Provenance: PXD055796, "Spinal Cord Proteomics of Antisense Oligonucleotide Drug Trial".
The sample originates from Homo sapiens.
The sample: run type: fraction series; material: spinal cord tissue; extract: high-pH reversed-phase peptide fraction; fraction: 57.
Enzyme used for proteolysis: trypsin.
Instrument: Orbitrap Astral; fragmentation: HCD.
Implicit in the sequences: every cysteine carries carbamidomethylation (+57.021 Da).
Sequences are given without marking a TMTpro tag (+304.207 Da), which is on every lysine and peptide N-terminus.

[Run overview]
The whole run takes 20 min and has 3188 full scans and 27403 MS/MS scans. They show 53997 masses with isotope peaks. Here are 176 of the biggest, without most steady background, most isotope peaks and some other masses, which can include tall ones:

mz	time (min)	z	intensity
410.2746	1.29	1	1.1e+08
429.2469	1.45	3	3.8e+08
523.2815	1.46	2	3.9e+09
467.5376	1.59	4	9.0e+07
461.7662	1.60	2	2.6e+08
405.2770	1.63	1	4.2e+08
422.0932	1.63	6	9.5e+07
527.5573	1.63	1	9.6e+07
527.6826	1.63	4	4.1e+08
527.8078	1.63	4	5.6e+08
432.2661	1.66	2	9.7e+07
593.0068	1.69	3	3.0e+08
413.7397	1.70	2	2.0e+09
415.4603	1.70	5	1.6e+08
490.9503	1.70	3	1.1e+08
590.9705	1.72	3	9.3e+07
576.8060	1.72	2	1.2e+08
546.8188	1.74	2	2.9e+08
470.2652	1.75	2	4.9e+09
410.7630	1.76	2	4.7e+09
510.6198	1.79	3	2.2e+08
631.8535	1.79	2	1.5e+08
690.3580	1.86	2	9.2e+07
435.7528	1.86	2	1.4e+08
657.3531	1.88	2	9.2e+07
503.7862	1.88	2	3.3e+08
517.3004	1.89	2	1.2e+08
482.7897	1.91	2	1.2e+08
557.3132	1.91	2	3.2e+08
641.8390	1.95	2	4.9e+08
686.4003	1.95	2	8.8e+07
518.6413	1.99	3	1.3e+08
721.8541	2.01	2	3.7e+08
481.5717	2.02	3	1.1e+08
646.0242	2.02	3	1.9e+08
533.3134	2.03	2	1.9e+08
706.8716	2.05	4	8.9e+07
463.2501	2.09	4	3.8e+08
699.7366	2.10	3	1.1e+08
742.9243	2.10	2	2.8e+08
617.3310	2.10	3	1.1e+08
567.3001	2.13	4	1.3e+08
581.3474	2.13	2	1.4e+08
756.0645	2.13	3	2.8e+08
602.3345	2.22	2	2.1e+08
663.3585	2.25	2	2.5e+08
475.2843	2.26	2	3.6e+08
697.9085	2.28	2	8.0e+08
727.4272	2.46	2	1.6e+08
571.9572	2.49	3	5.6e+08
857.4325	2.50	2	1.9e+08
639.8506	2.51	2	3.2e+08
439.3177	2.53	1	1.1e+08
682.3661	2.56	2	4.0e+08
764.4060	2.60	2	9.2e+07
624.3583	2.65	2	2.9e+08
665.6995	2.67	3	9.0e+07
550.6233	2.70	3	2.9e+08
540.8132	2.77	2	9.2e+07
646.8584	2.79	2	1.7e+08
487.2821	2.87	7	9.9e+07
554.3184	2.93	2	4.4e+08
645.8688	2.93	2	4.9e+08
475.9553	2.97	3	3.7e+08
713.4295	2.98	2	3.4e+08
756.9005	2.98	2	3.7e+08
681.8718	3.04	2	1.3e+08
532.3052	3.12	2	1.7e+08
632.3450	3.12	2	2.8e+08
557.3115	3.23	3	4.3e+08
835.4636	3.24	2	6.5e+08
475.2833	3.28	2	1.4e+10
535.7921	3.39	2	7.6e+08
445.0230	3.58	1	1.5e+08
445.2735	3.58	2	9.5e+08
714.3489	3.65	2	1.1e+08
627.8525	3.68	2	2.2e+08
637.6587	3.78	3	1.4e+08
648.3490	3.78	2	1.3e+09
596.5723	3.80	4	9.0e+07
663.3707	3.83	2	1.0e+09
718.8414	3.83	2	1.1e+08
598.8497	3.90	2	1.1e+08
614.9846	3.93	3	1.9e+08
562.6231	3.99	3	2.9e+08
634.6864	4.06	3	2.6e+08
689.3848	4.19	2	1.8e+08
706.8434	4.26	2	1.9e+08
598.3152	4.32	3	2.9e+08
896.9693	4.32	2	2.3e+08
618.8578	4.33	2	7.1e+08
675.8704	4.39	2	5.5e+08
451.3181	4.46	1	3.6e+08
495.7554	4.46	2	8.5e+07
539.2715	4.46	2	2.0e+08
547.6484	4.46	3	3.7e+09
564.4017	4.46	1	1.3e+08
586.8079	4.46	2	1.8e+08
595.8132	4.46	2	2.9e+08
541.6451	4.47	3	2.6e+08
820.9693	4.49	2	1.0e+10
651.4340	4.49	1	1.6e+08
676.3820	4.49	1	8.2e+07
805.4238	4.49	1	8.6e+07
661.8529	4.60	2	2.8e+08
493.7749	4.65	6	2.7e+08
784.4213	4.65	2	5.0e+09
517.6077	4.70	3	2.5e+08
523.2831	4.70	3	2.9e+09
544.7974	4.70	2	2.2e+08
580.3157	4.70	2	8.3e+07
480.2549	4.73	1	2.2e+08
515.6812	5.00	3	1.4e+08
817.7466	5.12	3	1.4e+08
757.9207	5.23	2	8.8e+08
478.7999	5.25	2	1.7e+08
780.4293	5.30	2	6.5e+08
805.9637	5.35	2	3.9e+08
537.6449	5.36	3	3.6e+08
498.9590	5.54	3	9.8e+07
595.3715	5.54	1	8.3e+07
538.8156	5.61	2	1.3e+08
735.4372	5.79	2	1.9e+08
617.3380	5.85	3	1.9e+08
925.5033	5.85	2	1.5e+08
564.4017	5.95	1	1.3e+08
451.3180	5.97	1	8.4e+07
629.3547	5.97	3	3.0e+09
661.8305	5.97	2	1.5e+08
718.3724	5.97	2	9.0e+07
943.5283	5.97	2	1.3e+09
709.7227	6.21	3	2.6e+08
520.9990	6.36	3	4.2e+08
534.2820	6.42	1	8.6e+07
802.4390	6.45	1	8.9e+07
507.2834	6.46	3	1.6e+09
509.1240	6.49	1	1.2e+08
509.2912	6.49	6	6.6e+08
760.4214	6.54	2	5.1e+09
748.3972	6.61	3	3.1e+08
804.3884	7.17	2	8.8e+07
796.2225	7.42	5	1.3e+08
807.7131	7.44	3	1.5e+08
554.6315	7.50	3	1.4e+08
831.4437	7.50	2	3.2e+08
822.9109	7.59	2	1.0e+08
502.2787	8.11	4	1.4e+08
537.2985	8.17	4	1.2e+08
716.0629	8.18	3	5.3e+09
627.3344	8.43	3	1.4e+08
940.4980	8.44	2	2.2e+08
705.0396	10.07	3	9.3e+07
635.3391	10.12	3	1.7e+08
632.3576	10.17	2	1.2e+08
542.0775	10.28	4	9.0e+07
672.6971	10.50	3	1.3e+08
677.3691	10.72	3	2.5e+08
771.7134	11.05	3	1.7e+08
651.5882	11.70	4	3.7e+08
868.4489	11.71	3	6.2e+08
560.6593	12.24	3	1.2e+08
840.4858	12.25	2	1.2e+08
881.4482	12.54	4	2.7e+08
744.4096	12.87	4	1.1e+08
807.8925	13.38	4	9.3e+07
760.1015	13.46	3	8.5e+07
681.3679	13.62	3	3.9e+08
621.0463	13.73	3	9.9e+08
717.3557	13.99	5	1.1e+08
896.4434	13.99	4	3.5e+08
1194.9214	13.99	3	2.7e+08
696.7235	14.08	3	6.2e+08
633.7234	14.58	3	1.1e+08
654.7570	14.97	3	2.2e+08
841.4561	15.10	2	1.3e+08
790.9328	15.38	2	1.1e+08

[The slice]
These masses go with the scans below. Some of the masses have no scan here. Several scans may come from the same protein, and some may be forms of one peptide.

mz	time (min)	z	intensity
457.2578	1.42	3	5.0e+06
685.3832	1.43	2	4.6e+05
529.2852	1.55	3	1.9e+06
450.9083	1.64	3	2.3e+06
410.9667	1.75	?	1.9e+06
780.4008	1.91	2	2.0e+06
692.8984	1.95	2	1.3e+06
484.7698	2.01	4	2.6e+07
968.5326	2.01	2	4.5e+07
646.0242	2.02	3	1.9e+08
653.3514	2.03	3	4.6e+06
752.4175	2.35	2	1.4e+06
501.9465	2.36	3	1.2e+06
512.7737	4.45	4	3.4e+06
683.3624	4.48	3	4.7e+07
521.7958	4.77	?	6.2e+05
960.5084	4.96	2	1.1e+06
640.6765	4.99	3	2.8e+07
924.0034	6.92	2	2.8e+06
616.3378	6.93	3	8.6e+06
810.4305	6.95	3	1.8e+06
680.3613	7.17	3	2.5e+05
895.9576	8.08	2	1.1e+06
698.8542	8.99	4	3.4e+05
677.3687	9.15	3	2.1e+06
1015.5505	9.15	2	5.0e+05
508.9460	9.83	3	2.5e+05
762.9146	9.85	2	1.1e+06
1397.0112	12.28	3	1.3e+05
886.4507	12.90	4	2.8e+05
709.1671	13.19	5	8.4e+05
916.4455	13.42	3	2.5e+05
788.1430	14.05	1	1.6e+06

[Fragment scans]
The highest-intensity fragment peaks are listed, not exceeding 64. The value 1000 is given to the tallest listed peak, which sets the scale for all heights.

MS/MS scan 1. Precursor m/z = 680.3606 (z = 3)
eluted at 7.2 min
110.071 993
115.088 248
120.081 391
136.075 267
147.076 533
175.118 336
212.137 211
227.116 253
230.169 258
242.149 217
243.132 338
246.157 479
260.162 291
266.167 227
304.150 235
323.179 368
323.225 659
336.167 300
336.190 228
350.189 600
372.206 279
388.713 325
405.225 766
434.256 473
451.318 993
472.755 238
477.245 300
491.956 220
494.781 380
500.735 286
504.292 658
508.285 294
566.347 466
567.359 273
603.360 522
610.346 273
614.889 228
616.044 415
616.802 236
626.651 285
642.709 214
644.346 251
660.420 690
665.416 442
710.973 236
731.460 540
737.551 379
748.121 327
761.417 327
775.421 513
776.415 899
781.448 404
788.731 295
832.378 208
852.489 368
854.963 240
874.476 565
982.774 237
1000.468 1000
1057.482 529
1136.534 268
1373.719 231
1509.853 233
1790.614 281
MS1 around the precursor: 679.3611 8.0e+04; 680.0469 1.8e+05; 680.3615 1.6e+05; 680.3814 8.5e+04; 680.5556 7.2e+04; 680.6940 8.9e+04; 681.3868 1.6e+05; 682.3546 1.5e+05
Putative peptide: LLEAPGPGPAAAEAEDAR 0.90
Source protein: Ankyrin repeat domain-containing protein 65 (ANKRD65, E5RJM6)
Interpreted peaks: y10 at 1000.468; b3 at 660.420; b4 at 731.460; y11 at 1057.482; y2 at 246.157; y1 at 175.118; y10(2+) at 500.735; y12-H2O at 1136.534; y8 at 832.378

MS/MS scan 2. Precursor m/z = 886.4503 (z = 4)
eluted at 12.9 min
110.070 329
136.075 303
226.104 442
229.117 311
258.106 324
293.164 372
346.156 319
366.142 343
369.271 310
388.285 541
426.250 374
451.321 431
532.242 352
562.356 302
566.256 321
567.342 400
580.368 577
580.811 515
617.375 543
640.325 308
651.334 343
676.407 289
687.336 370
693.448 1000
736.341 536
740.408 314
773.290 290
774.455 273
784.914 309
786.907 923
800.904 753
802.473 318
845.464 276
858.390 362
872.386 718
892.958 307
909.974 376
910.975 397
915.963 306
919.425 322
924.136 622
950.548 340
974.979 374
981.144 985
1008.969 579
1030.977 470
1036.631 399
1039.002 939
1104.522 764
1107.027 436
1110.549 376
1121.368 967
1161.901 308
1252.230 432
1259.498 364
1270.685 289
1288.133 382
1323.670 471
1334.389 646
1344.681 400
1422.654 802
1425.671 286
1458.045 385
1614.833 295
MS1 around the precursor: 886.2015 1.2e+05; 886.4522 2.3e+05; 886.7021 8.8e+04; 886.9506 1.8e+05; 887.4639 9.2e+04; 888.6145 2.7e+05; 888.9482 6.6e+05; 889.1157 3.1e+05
Putative peptide: QQQLEQEQFHAFEEMIRN[Deamidated]QELEK with an M+1 precursor 0.80
Source protein: STAM-binding protein (STAMBP, O95630), if the peptide is right
Interpreted peaks: y3 at 693.448; b14(2+) at 1039.002; b15(2+) at 1104.522; b10(2+) at 800.904; y2 at 580.368; y1 at 451.321; y5 at 950.548; immonium H at 110.070; b4 at 802.473; y2-H2O at 562.356

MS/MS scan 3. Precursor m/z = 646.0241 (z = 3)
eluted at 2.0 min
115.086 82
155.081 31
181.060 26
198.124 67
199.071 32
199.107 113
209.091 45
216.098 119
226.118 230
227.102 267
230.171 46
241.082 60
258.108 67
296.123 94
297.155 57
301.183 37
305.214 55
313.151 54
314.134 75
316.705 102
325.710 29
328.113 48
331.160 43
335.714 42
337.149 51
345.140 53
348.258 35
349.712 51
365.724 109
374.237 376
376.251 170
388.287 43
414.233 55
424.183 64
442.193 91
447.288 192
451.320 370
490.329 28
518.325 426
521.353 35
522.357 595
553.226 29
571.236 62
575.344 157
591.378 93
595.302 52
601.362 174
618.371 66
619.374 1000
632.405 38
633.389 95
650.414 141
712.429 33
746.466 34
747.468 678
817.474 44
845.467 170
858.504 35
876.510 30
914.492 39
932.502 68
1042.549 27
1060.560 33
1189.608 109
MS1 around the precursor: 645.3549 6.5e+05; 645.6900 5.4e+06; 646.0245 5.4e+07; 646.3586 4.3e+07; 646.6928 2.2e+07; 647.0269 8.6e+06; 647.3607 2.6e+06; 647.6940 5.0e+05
Putative peptide: AAATPESQEPQAK 0.99
Source protein: MARCKS-related protein (MARCKSL1, P49006)
Interpreted peaks: b4 at 619.374; y4 at 747.468; y2 at 522.357; b3 at 518.325; y4(2+) at 374.237; y1 at 451.320; int(PE) at 227.102; int(PQ) at 226.118; b2 at 447.288; b4-H2O at 601.362; b1 at 376.251; b6 at 845.467; y3 at 650.414; int(SQ) at 216.098; int(TP) at 199.107; b9 at 1189.608; y4-NH3(2+) at 365.724; y3-NH3 at 633.389; int(PES-H2O) at 296.123; a4 at 591.378; int(PESQ) at 442.193; int(PES) at 314.134; b7 at 932.502; int(QE) at 258.108; int(PQ-CO) at 198.124; int(PESQE) at 571.236; int(PQA) at 297.155; tag ion at 305.214; int(ESQ) at 345.140; int(PE-H2O) at 209.091; a6 at 817.474; b7-H2O at 914.492; y3-H2O at 632.405; a1 at 348.258; y5-H2O at 858.504; b8 at 1060.560; y5 at 876.510; y3(2+) at 325.710; a3 at 490.329; b8-H2O at 1042.549

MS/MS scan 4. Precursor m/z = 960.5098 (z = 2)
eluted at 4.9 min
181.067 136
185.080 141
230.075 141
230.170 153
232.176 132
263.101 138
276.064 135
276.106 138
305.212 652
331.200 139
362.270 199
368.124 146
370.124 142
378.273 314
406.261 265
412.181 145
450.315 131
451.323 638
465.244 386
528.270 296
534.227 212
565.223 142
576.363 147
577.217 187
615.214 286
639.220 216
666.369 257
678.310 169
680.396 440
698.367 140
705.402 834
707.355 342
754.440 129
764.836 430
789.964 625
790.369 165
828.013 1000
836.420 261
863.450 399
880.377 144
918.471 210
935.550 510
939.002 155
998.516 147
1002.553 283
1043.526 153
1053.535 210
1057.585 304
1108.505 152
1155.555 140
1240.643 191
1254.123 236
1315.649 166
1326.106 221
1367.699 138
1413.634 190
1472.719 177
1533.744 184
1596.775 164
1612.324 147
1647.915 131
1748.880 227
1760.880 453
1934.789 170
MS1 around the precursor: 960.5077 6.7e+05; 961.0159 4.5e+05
Putative peptide: TEGDGVYTLNDK 0.90
Source protein: Haptoglobin (HP, P00738) (or a close relative)
Interpreted peaks: y1 at 451.323; y3 at 680.396; b6 at 863.450; b4 at 707.355; a1 at 378.273; y6 at 1057.585; b1 at 406.261; b9 at 1240.643; y10-H2O at 1367.699

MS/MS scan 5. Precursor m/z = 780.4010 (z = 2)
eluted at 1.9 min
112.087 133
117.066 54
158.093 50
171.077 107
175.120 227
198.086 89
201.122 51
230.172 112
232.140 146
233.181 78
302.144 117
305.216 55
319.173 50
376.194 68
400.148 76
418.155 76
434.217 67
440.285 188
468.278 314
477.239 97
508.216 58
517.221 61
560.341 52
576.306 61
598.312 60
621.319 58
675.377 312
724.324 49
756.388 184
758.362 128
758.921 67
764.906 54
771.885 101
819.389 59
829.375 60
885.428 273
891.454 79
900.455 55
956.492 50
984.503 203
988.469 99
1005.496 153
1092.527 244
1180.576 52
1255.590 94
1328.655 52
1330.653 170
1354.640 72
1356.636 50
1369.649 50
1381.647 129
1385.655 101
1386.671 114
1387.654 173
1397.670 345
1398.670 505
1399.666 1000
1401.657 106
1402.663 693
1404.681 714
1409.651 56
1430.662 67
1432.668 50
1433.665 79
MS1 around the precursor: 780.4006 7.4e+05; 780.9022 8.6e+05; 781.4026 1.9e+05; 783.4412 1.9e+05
Putative peptide: YSNSEVVTGSGR 0.99
Source protein: Cytoplasmic FMR1-interacting protein 1 (CYFIP1, Q7L576)
Interpreted peaks: b1 at 468.278; y7 at 675.377; b5 at 885.428; y11 at 1092.527; y1 at 175.120; b6 at 984.503; a1 at 440.285; b4 at 756.388; y10 at 1005.496; y2 at 232.140; immonium R-NH3 at 112.087; y3-NH3 at 302.144; precursor-NH3(2+) at 771.885; y10-NH3 at 988.469; y5 at 477.239; y9 at 891.454; int(SNSE) at 418.155; y4 at 376.194; y6 at 576.306; tag ion at 305.216; b10 at 1328.655; y1-NH3 at 158.093; y3 at 319.173

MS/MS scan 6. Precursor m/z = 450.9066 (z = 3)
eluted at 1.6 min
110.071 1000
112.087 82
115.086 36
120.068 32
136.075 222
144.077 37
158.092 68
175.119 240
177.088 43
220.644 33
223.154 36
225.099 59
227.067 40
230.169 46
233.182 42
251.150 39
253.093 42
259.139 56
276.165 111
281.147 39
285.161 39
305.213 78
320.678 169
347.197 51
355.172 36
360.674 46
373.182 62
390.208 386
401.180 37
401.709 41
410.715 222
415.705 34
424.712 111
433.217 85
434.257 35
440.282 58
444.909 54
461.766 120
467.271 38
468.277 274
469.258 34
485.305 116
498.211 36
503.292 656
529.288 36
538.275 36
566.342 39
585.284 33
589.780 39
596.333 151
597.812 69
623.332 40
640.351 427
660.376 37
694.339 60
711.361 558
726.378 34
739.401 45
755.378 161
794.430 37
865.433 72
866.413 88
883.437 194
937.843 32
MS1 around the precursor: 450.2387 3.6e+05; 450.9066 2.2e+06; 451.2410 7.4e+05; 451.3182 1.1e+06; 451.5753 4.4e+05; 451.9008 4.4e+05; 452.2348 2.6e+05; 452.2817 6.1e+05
Putative peptide: YQDHLNTR 0.99
Source protein: Spectrin beta chain, erythrocytic (SPTB, P11277)
Interpreted peaks: immonium H at 110.071; y4 at 503.292; b3 at 711.361; y5 at 640.351; y3 at 390.208; b1 at 468.277; y1 at 175.119; immonium Y at 136.075; y7 at 883.437; y5(2+) at 320.678; y6 at 755.378; b2 at 596.333; b4(2+) at 424.712; y2 at 276.165; y7-NH3 at 866.413; y7-H2O(2+) at 433.217; immonium R-NH3 at 112.087; tag ion at 305.213; y1-NH3 at 158.092; y3-NH3 at 373.182; b3-NH3 at 694.339; int(DH-CO) at 225.099; a1 at 440.282; y2-NH3 at 259.139; int(DH) at 253.093; int(HL) at 251.150; int(HL-CO) at 223.154; b6(2+) at 538.275; b4-H2O(2+) at 415.705

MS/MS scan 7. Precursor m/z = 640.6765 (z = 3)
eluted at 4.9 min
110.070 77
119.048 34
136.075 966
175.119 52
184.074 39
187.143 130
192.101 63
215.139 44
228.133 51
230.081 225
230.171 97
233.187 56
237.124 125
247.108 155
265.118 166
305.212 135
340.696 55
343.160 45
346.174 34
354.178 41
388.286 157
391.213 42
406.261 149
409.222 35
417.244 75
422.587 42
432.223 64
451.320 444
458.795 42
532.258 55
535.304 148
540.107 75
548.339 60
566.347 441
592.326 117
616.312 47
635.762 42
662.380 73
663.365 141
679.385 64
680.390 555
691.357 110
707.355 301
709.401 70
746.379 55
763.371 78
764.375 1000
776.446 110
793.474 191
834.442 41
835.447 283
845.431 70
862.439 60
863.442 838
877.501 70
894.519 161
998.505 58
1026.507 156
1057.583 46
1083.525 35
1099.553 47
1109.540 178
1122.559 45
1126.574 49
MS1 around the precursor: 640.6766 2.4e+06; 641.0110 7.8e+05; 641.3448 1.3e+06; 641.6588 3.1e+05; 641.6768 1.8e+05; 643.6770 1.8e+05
Same neutral mass as scan 4, in a different charge state and at about the same time. Shared peaks include scan 4's b1, b4, b6, y1, y3 and y6.
Putative peptide: TEGDGVYTLNDK 0.99
Source protein: Haptoglobin (HP, P00738) (or a close relative)
Interpreted peaks: b5 at 764.375; immonium Y at 136.075; b6 at 863.442; y3 at 680.390; y1 at 451.320; y2 at 566.347; b4 at 707.355; a6 at 835.447; y4 at 793.474; b8-H2O at 1109.540; int(YT) at 265.118; y5 at 894.519; b7 at 1026.507; int(YT-H2O) at 247.108; b1 at 406.261; b2 at 535.304; y3-NH3 at 663.365; tag ion at 305.212; int(TL-CO) at 187.143; int(YT-CO) at 237.124; b3 at 592.326; y4-NH3 at 776.446; y3-H2O at 662.380; y5-NH3 at 877.501; b6-H2O at 845.431; y2-H2O at 548.339; a7 at 998.505; y3(2+) at 340.696; int(LN) at 228.133; y6 at 1057.583; int(LND) at 343.160; int(TL) at 215.139

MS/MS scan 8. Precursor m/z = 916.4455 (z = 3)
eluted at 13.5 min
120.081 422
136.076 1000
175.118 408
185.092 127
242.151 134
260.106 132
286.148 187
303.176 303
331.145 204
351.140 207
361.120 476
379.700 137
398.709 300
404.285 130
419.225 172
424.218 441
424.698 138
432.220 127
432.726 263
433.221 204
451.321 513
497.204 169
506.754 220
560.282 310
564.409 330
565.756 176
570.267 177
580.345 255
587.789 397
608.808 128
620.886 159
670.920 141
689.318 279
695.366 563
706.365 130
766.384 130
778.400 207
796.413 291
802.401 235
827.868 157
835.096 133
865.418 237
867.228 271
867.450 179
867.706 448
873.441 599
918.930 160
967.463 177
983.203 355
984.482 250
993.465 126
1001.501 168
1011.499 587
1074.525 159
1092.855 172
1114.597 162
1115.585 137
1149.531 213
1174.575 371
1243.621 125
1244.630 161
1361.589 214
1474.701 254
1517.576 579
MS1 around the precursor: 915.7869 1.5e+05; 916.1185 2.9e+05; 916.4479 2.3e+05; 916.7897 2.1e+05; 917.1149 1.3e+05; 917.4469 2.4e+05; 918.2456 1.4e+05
Putative peptide: FQDTSQYVCAELQALEQEQR 0.99
Source protein: EH domain-binding protein 1-like protein 1 (EHBP1L1, Q8N3D4)
Interpreted peaks: immonium Y at 136.076; y7 at 873.441; b6 at 1011.499; b3 at 695.366; immonium F at 120.081; y1 at 175.118; b7 at 1174.575; y4 at 560.282; y2 at 303.176; b4 at 796.413; y5 at 689.318; b2 at 580.345; y12 at 1474.701; y8-NH3 at 984.482; y6 at 802.401; b4-H2O at 778.400; int(VCA) at 331.145; y2-NH3 at 286.148; y16-H2O(2+) at 967.463; y8 at 1001.501; y9 at 1114.597; y10 13C at 1244.630; int(LQ) at 242.151; int(VC) at 260.106; y3 at 432.220; y10 at 1243.621

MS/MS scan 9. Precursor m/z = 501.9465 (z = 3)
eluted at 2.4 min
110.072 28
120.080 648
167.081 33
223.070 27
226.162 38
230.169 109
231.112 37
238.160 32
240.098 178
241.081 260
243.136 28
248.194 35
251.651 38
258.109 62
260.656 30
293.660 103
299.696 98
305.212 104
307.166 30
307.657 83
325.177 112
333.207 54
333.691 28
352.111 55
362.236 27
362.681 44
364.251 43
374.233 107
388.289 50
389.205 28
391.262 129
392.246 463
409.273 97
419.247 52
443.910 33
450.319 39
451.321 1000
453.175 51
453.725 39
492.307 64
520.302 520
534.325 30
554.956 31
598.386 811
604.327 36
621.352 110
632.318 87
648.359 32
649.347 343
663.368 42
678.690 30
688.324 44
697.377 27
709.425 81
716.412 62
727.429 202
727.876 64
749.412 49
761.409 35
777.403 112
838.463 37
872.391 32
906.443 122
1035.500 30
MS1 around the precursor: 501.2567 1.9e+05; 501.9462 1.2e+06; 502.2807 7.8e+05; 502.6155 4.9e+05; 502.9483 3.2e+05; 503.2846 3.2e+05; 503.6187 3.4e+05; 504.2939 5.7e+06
Putative peptide: SQEQEFK 0.99
Source protein: Coiled-coil domain-containing protein 93 (CCDC93, Q567U6)
Interpreted peaks: y1 at 451.321; y2 at 598.386; immonium F at 120.080; b2 at 520.302; b1 at 392.246; b3 at 649.347; y3 at 727.429; int(QE-H2O) at 240.098; b5 at 906.443; b4 at 777.403; a3 at 621.352; tag ion at 305.212; y2(2+) at 299.696; b3-NH3 at 632.318; y3-H2O at 709.425; a2 at 492.307; int(QE) at 258.109; y4-H2O(2+) at 419.247; a4 at 749.412; a1 at 364.251; y1(2+) at 226.162; y4-NH3 at 838.463; b6-H2O at 1035.500

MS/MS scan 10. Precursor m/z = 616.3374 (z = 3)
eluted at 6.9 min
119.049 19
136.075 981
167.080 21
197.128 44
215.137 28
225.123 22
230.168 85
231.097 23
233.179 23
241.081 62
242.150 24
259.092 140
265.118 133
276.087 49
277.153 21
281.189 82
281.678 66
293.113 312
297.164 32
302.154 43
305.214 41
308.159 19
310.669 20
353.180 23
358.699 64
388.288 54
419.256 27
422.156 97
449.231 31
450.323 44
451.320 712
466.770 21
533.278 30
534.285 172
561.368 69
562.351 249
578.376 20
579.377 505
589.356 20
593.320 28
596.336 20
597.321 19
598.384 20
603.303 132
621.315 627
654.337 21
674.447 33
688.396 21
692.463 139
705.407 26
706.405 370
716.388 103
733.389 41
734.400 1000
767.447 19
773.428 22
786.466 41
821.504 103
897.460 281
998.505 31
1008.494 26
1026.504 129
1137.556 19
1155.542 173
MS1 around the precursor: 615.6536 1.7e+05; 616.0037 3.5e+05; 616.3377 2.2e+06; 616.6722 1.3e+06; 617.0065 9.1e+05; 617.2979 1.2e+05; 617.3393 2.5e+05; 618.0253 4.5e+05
Putative peptide: NDSIYEELQK 0.99
Source protein: Bis(5'-adenosyl)-triphosphatase (FHIT, P49789)
Interpreted peaks: b4 at 734.400; immonium Y at 136.075; y1 at 451.320; b3 at 621.315; y2 at 579.377; a4 at 706.405; int(YE) at 293.113; b5 at 897.460; y2-NH3 at 562.351; b7 at 1155.542; b2 at 534.285; int(EE) at 259.092; y3 at 692.463; int(YE-CO) at 265.118; b3-H2O at 603.303; b6 at 1026.504; b4-H2O at 716.388; y4 at 821.504; int(YEE) at 422.156; y2-H2O at 561.368; y2-NH3(2+) at 281.678; int(EE-H2O) at 241.081; tag ion at 305.214; y3-H2O at 674.447; a6 at 998.505; a3 at 593.320; b1 at 419.256; b6-H2O at 1008.494; int(LQ) at 242.150; int(EE-CO) at 231.097; int(IY) at 277.153; y5-H2O(2+) at 466.770

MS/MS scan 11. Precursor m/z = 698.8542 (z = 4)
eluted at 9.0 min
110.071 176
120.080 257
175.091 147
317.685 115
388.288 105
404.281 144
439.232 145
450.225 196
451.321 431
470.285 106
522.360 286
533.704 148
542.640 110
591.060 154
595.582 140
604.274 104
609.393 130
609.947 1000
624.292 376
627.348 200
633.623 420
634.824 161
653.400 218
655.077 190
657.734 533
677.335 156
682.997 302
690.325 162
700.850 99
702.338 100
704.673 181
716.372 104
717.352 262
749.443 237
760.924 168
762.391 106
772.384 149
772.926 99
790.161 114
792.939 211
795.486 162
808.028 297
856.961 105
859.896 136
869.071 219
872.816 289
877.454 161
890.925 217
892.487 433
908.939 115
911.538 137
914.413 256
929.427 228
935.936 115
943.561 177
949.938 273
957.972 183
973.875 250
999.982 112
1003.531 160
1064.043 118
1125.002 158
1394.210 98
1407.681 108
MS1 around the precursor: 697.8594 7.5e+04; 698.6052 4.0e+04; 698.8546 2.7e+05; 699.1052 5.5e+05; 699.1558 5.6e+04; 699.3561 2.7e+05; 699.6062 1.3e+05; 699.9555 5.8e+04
Putative peptide: VTGEADVEFATHEDAVAAMAK + a sodium ion in place of a proton (+21.982 Da) (site open) 0.40
Source protein: Heterogeneous nuclear ribonucleoprotein H2 (HNRNPH2, P55795), if the peptide is right
Interpreted peaks: y1 at 451.321; y2 at 522.360; b15(2+) at 949.938; immonium F at 120.080; b14(2+) at 914.413; y3 at 653.400; immonium H at 110.071; y5 at 795.486; b6 at 877.454; b12-H2O(2+) at 772.384; b1 at 404.281; y14(2+) at 908.939; y12-NH3(2+) at 762.391

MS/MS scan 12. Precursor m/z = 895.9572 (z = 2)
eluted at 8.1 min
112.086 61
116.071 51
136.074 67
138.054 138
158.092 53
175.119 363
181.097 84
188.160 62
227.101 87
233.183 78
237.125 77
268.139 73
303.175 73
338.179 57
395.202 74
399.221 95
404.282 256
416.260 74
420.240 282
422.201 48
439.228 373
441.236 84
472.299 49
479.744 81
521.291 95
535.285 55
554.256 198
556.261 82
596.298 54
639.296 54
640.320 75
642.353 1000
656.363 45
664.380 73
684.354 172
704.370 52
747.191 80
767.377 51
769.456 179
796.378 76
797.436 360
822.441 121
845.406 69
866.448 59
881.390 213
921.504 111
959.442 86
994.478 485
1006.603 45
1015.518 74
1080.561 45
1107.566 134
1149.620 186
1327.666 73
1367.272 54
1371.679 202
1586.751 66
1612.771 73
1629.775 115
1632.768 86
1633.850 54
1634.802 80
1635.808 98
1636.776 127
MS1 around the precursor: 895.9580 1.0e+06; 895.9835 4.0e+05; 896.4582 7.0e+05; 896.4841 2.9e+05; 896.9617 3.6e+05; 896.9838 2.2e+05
Putative peptide: DTYIPTIEDTYR 0.99
Source protein: GTP-binding protein Di-Ras1 (DIRAS1, O95057)
Interpreted peaks: y8 at 994.478; y3 at 439.228; y1 at 175.119; b4 at 797.436; b1 at 420.240; y11 at 1371.679; y4 at 554.256; b3 at 684.354; y9 at 1107.566; b2 at 521.291; int(PTIE) at 441.236; int(PTIED) at 556.261; y6 at 796.378; immonium Y at 136.074; immonium R-NH3 at 112.086; y2 at 338.179; y1-NH3 at 158.092; y3-NH3 at 422.201; a3 at 656.363

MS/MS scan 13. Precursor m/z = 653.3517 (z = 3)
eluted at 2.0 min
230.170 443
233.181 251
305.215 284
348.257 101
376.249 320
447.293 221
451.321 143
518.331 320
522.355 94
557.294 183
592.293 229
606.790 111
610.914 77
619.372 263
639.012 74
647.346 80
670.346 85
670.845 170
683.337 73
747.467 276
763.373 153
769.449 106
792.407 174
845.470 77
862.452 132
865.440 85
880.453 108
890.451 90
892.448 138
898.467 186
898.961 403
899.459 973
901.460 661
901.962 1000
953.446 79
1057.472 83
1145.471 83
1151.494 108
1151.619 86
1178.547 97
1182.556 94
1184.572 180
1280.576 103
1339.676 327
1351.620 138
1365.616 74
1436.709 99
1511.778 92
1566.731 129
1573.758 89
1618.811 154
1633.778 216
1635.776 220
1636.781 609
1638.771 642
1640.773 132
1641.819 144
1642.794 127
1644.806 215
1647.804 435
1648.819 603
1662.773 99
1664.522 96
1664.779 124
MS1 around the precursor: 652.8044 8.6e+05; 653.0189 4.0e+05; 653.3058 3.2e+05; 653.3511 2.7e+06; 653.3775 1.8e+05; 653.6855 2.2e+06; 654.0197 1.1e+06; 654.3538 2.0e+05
Against scan 3, this peptide measures about 21.98 Da heavier. The peaks in common include scan 3's b1, b2, b3, b4, b6, y1, y2 and y4.
Putative peptide: AAATPESQEPQAK with a sodium ion in place of a proton (+21.982 Da) (unlocalised) 0.90
Source protein: MARCKS-related protein (MARCKSL1, P49006)
Interpreted peaks: y9 at 1339.676; b1 at 376.249; b3 at 518.331; tag ion at 305.215; y4 at 747.467; b4 at 619.372; b2 at 447.293; y7(2+) at 557.294; y1 at 451.321; a1 at 348.257; b11 at 1436.709; y2 at 522.355; y11 at 1511.778; y9(2+) at 670.346; precursor-H2O(3+) at 647.346; b6 at 845.470

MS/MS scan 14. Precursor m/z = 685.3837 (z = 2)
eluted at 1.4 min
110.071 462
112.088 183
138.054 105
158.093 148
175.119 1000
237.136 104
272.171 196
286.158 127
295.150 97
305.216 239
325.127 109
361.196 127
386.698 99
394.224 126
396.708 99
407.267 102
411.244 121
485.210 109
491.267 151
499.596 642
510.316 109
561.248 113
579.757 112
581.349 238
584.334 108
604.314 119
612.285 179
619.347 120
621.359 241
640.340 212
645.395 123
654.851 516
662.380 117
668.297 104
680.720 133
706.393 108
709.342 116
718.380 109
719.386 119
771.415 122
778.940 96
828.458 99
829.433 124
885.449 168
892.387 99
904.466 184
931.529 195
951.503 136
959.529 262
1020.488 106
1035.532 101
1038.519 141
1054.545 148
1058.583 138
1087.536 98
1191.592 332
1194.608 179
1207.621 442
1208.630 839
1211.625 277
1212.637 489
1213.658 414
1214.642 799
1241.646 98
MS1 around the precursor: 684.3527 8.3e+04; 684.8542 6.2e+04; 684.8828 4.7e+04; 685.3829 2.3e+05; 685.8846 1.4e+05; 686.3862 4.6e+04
Putative peptide: NGQNAAVVHR 0.99
Source protein: Torsin-1A-interacting protein 1 (TOR1AIP1, Q5JTV8)
Interpreted peaks: y1 at 175.119; immonium H at 110.071; b7 at 959.529; tag ion at 305.216; y5 at 581.349; a7 at 931.529; y1-NH3 at 158.093; b8 at 1058.583; y9 at 951.503; y3-NH3 at 394.224; b5-H2O at 771.415; y3 at 411.244; y4 at 510.316; b4 at 718.380; y2-NH3 at 295.150

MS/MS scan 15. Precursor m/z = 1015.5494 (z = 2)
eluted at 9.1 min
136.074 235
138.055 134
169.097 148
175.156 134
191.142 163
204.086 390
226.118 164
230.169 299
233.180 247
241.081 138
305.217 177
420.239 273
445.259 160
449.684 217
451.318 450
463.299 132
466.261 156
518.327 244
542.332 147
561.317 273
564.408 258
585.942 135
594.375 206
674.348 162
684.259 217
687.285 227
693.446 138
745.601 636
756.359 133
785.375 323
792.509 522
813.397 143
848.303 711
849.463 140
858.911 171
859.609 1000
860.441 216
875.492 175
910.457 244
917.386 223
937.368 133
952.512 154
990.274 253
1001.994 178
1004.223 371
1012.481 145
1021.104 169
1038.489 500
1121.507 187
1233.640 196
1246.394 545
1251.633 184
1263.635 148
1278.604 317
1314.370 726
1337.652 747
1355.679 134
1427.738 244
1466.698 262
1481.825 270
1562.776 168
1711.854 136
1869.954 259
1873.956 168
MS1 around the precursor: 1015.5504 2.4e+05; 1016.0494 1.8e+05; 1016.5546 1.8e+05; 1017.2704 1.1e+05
Putative peptide: DEELSCTVVELK 0.99
Source protein: Alpha-1-antichymotrypsin (SERPINA3, P01011)
Interpreted peaks: b9 at 1337.652; y4 at 792.509; b6 at 1038.489; y1 at 451.318; b1 at 420.239; y10 at 1481.825; b10 at 1466.698; y2 at 564.408; b5-H2O at 860.441; b7-H2O at 1121.507; y3 at 693.446

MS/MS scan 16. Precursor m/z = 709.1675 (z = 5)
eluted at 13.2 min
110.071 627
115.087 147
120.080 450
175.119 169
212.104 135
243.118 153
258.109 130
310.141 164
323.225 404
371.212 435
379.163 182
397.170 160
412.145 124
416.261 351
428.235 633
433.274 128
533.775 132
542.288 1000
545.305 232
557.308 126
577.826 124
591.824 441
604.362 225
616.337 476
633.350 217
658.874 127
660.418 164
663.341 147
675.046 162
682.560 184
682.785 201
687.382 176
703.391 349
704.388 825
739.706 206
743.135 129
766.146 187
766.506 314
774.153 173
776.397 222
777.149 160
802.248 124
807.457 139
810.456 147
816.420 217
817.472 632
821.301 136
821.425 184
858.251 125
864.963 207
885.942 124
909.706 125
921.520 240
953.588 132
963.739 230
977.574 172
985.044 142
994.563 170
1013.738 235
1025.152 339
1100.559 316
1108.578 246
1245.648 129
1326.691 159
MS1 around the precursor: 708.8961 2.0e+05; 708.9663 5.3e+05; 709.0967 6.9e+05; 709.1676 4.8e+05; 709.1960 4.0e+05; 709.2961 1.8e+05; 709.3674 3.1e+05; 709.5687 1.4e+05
Putative peptide: QAEAILSNQEYTLAHLEPPDSLEAAEAGIR with an M+1 precursor 0.90
Source protein: Spectrin beta chain, erythrocytic (SPTB, P11277)
Interpreted peaks: b4 at 704.388; b5 at 817.472; immonium H at 110.071; y6 at 616.337; y4 at 416.261; b17(2+) at 1108.578; y5 at 545.305; b3 at 633.350; y8 at 816.420; y7 at 687.382; y1 at 175.119; int(PPD) at 310.141; int(PPDS) at 397.170; y13(2+) at 663.341; int(EAG) at 258.109; b1 at 433.274

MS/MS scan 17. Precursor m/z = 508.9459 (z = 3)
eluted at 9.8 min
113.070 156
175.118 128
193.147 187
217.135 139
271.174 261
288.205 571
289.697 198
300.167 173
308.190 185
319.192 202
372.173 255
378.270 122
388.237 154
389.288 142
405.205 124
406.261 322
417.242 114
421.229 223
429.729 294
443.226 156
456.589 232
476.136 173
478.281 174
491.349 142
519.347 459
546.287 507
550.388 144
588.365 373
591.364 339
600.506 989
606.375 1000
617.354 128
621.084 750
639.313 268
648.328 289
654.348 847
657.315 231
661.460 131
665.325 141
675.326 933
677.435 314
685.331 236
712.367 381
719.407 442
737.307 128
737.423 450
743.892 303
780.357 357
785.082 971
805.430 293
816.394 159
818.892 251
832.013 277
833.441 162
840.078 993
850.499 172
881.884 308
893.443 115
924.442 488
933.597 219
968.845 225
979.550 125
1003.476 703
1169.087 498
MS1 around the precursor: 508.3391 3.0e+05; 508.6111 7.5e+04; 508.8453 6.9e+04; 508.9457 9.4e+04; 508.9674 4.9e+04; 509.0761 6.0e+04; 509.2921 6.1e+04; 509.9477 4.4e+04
Putative peptide: TLSMIEEEIR 0.99
Source protein: PALM2-AKAP2 fusion protein (PALM2AKAP2, Q9Y2D5)
Interpreted peaks: b3 at 606.375; y5 at 675.326; y2 at 288.205; y4 at 546.287; b2 at 519.347; b4 at 737.423; b4-H2O at 719.407; b3-H2O at 588.365; b1 at 406.261; y2-NH3 at 271.174; int(IEE) at 372.173; y5-H2O at 657.315; b5 at 850.499; a2 at 491.349; y1 at 175.118; b6 at 979.550; a1 at 378.270; y3 at 417.242

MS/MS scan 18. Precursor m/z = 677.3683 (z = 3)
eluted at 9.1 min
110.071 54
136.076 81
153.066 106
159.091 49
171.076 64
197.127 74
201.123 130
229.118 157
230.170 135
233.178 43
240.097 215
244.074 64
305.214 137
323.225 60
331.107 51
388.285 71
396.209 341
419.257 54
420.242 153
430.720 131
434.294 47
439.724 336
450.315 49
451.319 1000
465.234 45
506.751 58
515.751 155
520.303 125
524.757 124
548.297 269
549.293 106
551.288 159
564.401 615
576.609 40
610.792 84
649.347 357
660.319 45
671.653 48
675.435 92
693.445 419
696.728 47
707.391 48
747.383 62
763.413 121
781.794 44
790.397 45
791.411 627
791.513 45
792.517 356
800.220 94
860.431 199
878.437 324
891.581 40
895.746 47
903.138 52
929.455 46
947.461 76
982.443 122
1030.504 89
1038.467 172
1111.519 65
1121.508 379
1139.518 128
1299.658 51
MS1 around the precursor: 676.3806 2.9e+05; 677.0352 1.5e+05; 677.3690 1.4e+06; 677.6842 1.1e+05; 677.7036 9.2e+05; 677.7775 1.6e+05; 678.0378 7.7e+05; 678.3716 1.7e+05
Same neutral mass as scan 15, in a different charge state and at about the same time. The peaks in common include scan 15's b1, b6, y1, y2, y3 and y4.
Putative peptide: DEELSCTVVELK 0.99
Source protein: Alpha-1-antichymotrypsin (SERPINA3, P01011)
Interpreted peaks: y1 at 451.319; b4 at 791.411; y2 at 564.401; y3 at 693.445; b7-H2O at 1121.508; y4 at 792.517; b5 at 878.437; b5-H2O at 860.431; b6 at 1038.467; int(VE) at 229.118; b1 at 420.242; tag ion at 305.214; int(LS) at 201.123; b7 at 1139.518; a4 at 763.413; b2 at 549.293; y3-H2O at 675.435; a7 at 1111.519; y1-NH3 at 434.294; b3-H2O at 660.319; y5 at 891.581

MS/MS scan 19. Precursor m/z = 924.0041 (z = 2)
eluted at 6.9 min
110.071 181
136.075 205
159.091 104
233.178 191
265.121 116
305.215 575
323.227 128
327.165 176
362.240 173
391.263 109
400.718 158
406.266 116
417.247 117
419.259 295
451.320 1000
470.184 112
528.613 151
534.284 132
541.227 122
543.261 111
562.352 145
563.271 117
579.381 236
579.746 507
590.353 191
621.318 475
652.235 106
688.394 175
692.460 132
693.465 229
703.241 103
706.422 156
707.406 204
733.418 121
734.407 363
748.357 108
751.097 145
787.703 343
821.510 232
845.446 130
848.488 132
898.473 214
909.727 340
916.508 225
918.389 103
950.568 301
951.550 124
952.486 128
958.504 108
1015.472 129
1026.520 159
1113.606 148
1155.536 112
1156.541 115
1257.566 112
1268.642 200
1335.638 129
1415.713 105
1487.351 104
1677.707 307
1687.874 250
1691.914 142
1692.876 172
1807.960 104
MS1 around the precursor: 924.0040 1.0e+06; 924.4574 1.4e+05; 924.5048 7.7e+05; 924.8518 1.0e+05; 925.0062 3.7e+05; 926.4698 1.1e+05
The same neutral mass as scan 10, in a different charge state and at about the same time. Recurring here: that scan's b3, b4, b6, b7, y1, y2, y3 and y4.
Putative peptide: NDSIYEELQK 0.99
Source protein: Bis(5'-adenosyl)-triphosphatase (FHIT, P49789)
Interpreted peaks: y1 at 451.320; tag ion at 305.215; b3 at 621.318; b4 at 734.407; b1 at 419.259; y2 at 579.381; y4 at 821.510; immonium Y at 136.075; b8 at 1268.642; b6 at 1026.520; y6 at 1113.606; y2-NH3 at 562.352; b2 at 534.284; y3 at 692.460; b7 13C at 1156.541; b7 at 1155.536; a1 at 391.263

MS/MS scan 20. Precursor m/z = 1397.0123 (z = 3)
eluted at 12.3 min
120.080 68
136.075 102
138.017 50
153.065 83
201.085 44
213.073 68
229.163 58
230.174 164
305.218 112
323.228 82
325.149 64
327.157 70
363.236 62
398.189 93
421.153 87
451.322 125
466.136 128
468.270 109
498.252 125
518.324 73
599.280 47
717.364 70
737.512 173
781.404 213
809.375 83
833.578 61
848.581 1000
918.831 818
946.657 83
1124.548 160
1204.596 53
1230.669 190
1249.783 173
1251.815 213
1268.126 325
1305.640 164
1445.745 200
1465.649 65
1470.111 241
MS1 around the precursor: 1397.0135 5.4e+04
Putative peptide: GTGCEPEEAVMIGDDCRDDVGGAQDVGM[Oxidation]LGILVK with an M+1 precursor 0.60
Source protein: Haloacid dehalogenase-like hydrolase domain-containing protein 2 (HDHD2, Q9H0R4), if the peptide is right
Interpreted peaks: y21-H2O(2+) at 1268.126; b25(2+) at 1470.111; y9 at 1249.783; y22(2+) at 1305.640; y1 at 451.322; y6 at 946.657; b5 at 809.375; b11 at 1465.649; y5 at 833.578

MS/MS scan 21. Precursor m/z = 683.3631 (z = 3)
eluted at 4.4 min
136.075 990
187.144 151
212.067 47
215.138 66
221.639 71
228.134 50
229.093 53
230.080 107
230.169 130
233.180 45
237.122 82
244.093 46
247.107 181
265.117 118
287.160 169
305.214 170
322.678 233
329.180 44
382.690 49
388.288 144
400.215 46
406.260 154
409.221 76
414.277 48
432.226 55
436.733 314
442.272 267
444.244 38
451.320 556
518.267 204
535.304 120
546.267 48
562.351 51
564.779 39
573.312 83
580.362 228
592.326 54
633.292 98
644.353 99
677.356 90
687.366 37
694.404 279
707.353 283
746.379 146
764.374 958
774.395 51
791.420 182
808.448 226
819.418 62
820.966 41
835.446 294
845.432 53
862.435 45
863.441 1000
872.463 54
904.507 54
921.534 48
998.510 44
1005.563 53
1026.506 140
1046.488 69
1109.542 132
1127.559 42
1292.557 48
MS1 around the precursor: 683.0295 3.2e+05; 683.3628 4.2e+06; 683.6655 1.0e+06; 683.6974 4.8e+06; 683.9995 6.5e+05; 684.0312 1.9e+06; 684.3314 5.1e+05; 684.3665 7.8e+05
Putative peptide: TEGDGVYTLNNEK 0.99
Source protein: Haptoglobin (HP, P00738)
Interpreted peaks: b6 at 863.441; immonium Y at 136.075; b5 at 764.374; y1 at 451.320; a6 at 835.446; b4 at 707.353; y3 at 694.404; y2 at 580.362; y4 at 808.448; y4-NH3 at 791.420; int(YT-H2O) at 247.107; tag ion at 305.214; b1 at 406.260; int(TL-CO) at 187.144; b7 at 1026.506; b8-H2O at 1109.542; b2 at 535.304; int(YT) at 265.117; precursor-H2O(3+) at 677.356; int(YT-CO) at 237.122; int(TL) at 215.138; y5-NH3 at 904.507; b3 at 592.326; b6-H2O at 845.432; int(NN) at 229.093; y2-H2O at 562.351; int(LN) at 228.134; y5 at 921.534; int(NE) at 244.093; a7 at 998.510; int(TLN) at 329.180; b8 at 1127.559
Apparently also in the isolation window: HMALDMGNEIDTQNR [z=3] - y4 at 518.267; b2 at 573.312; y5 at 633.292; b3 at 644.353; y6 at 746.379; b5 at 872.463; y9 at 1046.488; y11 at 1292.557

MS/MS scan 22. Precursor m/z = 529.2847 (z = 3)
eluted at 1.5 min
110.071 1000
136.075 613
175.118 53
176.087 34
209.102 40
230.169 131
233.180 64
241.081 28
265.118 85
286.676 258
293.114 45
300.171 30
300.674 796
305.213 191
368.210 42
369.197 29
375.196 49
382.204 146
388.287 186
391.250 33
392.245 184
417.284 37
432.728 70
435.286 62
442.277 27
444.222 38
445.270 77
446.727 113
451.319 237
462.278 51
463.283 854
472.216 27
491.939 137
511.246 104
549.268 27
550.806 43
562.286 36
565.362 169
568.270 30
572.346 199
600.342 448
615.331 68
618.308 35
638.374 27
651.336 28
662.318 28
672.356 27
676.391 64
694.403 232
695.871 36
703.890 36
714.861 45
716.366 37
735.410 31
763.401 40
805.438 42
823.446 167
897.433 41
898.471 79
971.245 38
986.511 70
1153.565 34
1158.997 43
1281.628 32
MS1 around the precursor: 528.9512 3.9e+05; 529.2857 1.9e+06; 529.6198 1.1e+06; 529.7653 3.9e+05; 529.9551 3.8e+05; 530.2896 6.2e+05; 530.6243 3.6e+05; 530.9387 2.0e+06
Putative peptide: SAHYEENK 0.99
Source protein: Cytoplasmic FMR1-interacting protein 1 (CYFIP1, Q7L576) (or a close relative)
Interpreted peaks: immonium H at 110.071; b2 at 463.283; b3(2+) at 300.674; immonium Y at 136.075; b3 at 600.342; y1 at 451.319; y3 at 694.403; a3 at 572.346; tag ion at 305.213; b1 at 392.245; y2 at 565.362; y4 at 823.446; b4(2+) at 382.204; b5(2+) at 446.727; b6(2+) at 511.246; int(YE-CO) at 265.118; b2-H2O at 445.270; y5 at 986.511; y3-H2O at 676.391; a2 at 435.286; y6(3+) at 375.196; int(YE) at 293.114; y4-H2O at 805.438; int(AH) at 209.102; b4 at 763.401; y6(2+) at 562.286; a4 at 735.410; b7(2+) at 568.270

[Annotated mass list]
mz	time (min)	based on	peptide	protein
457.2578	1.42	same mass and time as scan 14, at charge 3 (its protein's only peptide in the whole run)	NGQNAAVVHR	TOR1AIP1 (rests on one peptide)
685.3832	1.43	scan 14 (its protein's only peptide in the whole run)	NGQNAAVVHR	TOR1AIP1 (rests on one peptide)
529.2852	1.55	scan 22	SAHYEENK	CYFIP1 (or a close relative)
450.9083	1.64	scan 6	YQDHLNTR	SPTB
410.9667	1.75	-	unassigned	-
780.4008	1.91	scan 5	YSNSEVVTGSGR	CYFIP1
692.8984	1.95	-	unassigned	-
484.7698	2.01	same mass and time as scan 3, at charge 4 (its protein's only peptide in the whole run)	AAATPESQEPQAK	MARCKSL1 (rests on one peptide)
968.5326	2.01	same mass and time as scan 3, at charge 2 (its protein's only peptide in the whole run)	AAATPESQEPQAK	MARCKSL1 (rests on one peptide)
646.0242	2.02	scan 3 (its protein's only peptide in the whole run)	AAATPESQEPQAK	MARCKSL1 (rests on one peptide)
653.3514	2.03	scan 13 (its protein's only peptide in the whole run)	AAATPESQEPQAK with a sodium ion in place of a proton (+21.982 Da) (unlocalised)	MARCKSL1 (rests on one peptide)
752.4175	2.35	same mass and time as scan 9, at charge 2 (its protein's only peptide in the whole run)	SQEQEFK	CCDC93 (rests on one peptide)
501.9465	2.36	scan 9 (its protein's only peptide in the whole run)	SQEQEFK	CCDC93 (rests on one peptide)
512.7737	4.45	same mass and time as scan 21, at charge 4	TEGDGVYTLNNEK	HP
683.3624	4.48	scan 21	TEGDGVYTLNNEK	HP
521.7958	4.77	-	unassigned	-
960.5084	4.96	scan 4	TEGDGVYTLNDK	HP (or a close relative)
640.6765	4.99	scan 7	TEGDGVYTLNDK	HP (or a close relative)
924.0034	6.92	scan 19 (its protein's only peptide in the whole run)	NDSIYEELQK	FHIT (rests on one peptide)
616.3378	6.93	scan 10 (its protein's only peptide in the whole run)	NDSIYEELQK	FHIT (rests on one peptide)
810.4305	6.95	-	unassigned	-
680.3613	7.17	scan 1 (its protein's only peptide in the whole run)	LLEAPGPGPAAAEAEDAR	ANKRD65 (rests on one peptide)
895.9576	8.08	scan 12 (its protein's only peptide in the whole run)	DTYIPTIEDTYR	DIRAS1 (rests on one peptide)
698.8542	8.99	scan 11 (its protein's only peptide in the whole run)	VTGEADVEFATHEDAVAAMAK and a sodium ion in place of a proton (+21.982 Da), position not fixed by the fragments (only a guess)	HNRNPH2, if the peptide is right (rests on one peptide)
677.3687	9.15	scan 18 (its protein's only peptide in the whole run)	DEELSCTVVELK	SERPINA3 (rests on one peptide)
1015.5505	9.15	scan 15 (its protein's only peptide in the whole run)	DEELSCTVVELK	SERPINA3 (rests on one peptide)
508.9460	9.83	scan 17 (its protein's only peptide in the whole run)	TLSMIEEEIR	PALM2AKAP2 (rests on one peptide)
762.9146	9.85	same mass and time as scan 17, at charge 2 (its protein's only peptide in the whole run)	TLSMIEEEIR	PALM2AKAP2 (rests on one peptide)
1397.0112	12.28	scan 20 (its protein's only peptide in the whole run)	GTGCEPEEAVMIGDDCRDDVGGAQDVGM[Oxidation]LGILVK with an M+1 precursor (uncertain)	HDHD2, if the peptide is right (rests on one peptide)
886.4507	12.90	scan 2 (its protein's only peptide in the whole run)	QQQLEQEQFHAFEEMIRN[Deamidated]QELEK with an M+1 precursor (uncertain)	STAMBP, if the peptide is right (rests on one peptide)
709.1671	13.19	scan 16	QAEAILSNQEYTLAHLEPPDSLEAAEAGIR with an M+1 precursor	SPTB
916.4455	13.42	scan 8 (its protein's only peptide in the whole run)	FQDTSQYVCAELQALEQEQR	EHBP1L1 (rests on one peptide)
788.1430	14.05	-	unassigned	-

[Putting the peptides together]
- Scans 4, 7 and 21: 2 peptides of Haptoglobin (HP, P00738). These scans cover residues 60-71 and 119-131 of its 406 residues. 1 of the peptides could also come from a close relative.
- Scans 5 and 22: 2 peptides of Cytoplasmic FMR1-interacting protein 1 (CYFIP1, Q7L576). These scans cover residues 322-329 and 366-377 of its 1253 residues. 1 of the peptides could also come from a close relative.
- Scans 6 and 16: 2 peptides of Spectrin beta chain, erythrocytic (SPTB, P11277). These scans cover residues 928-935 and 1179-1208 of its 2137 residues.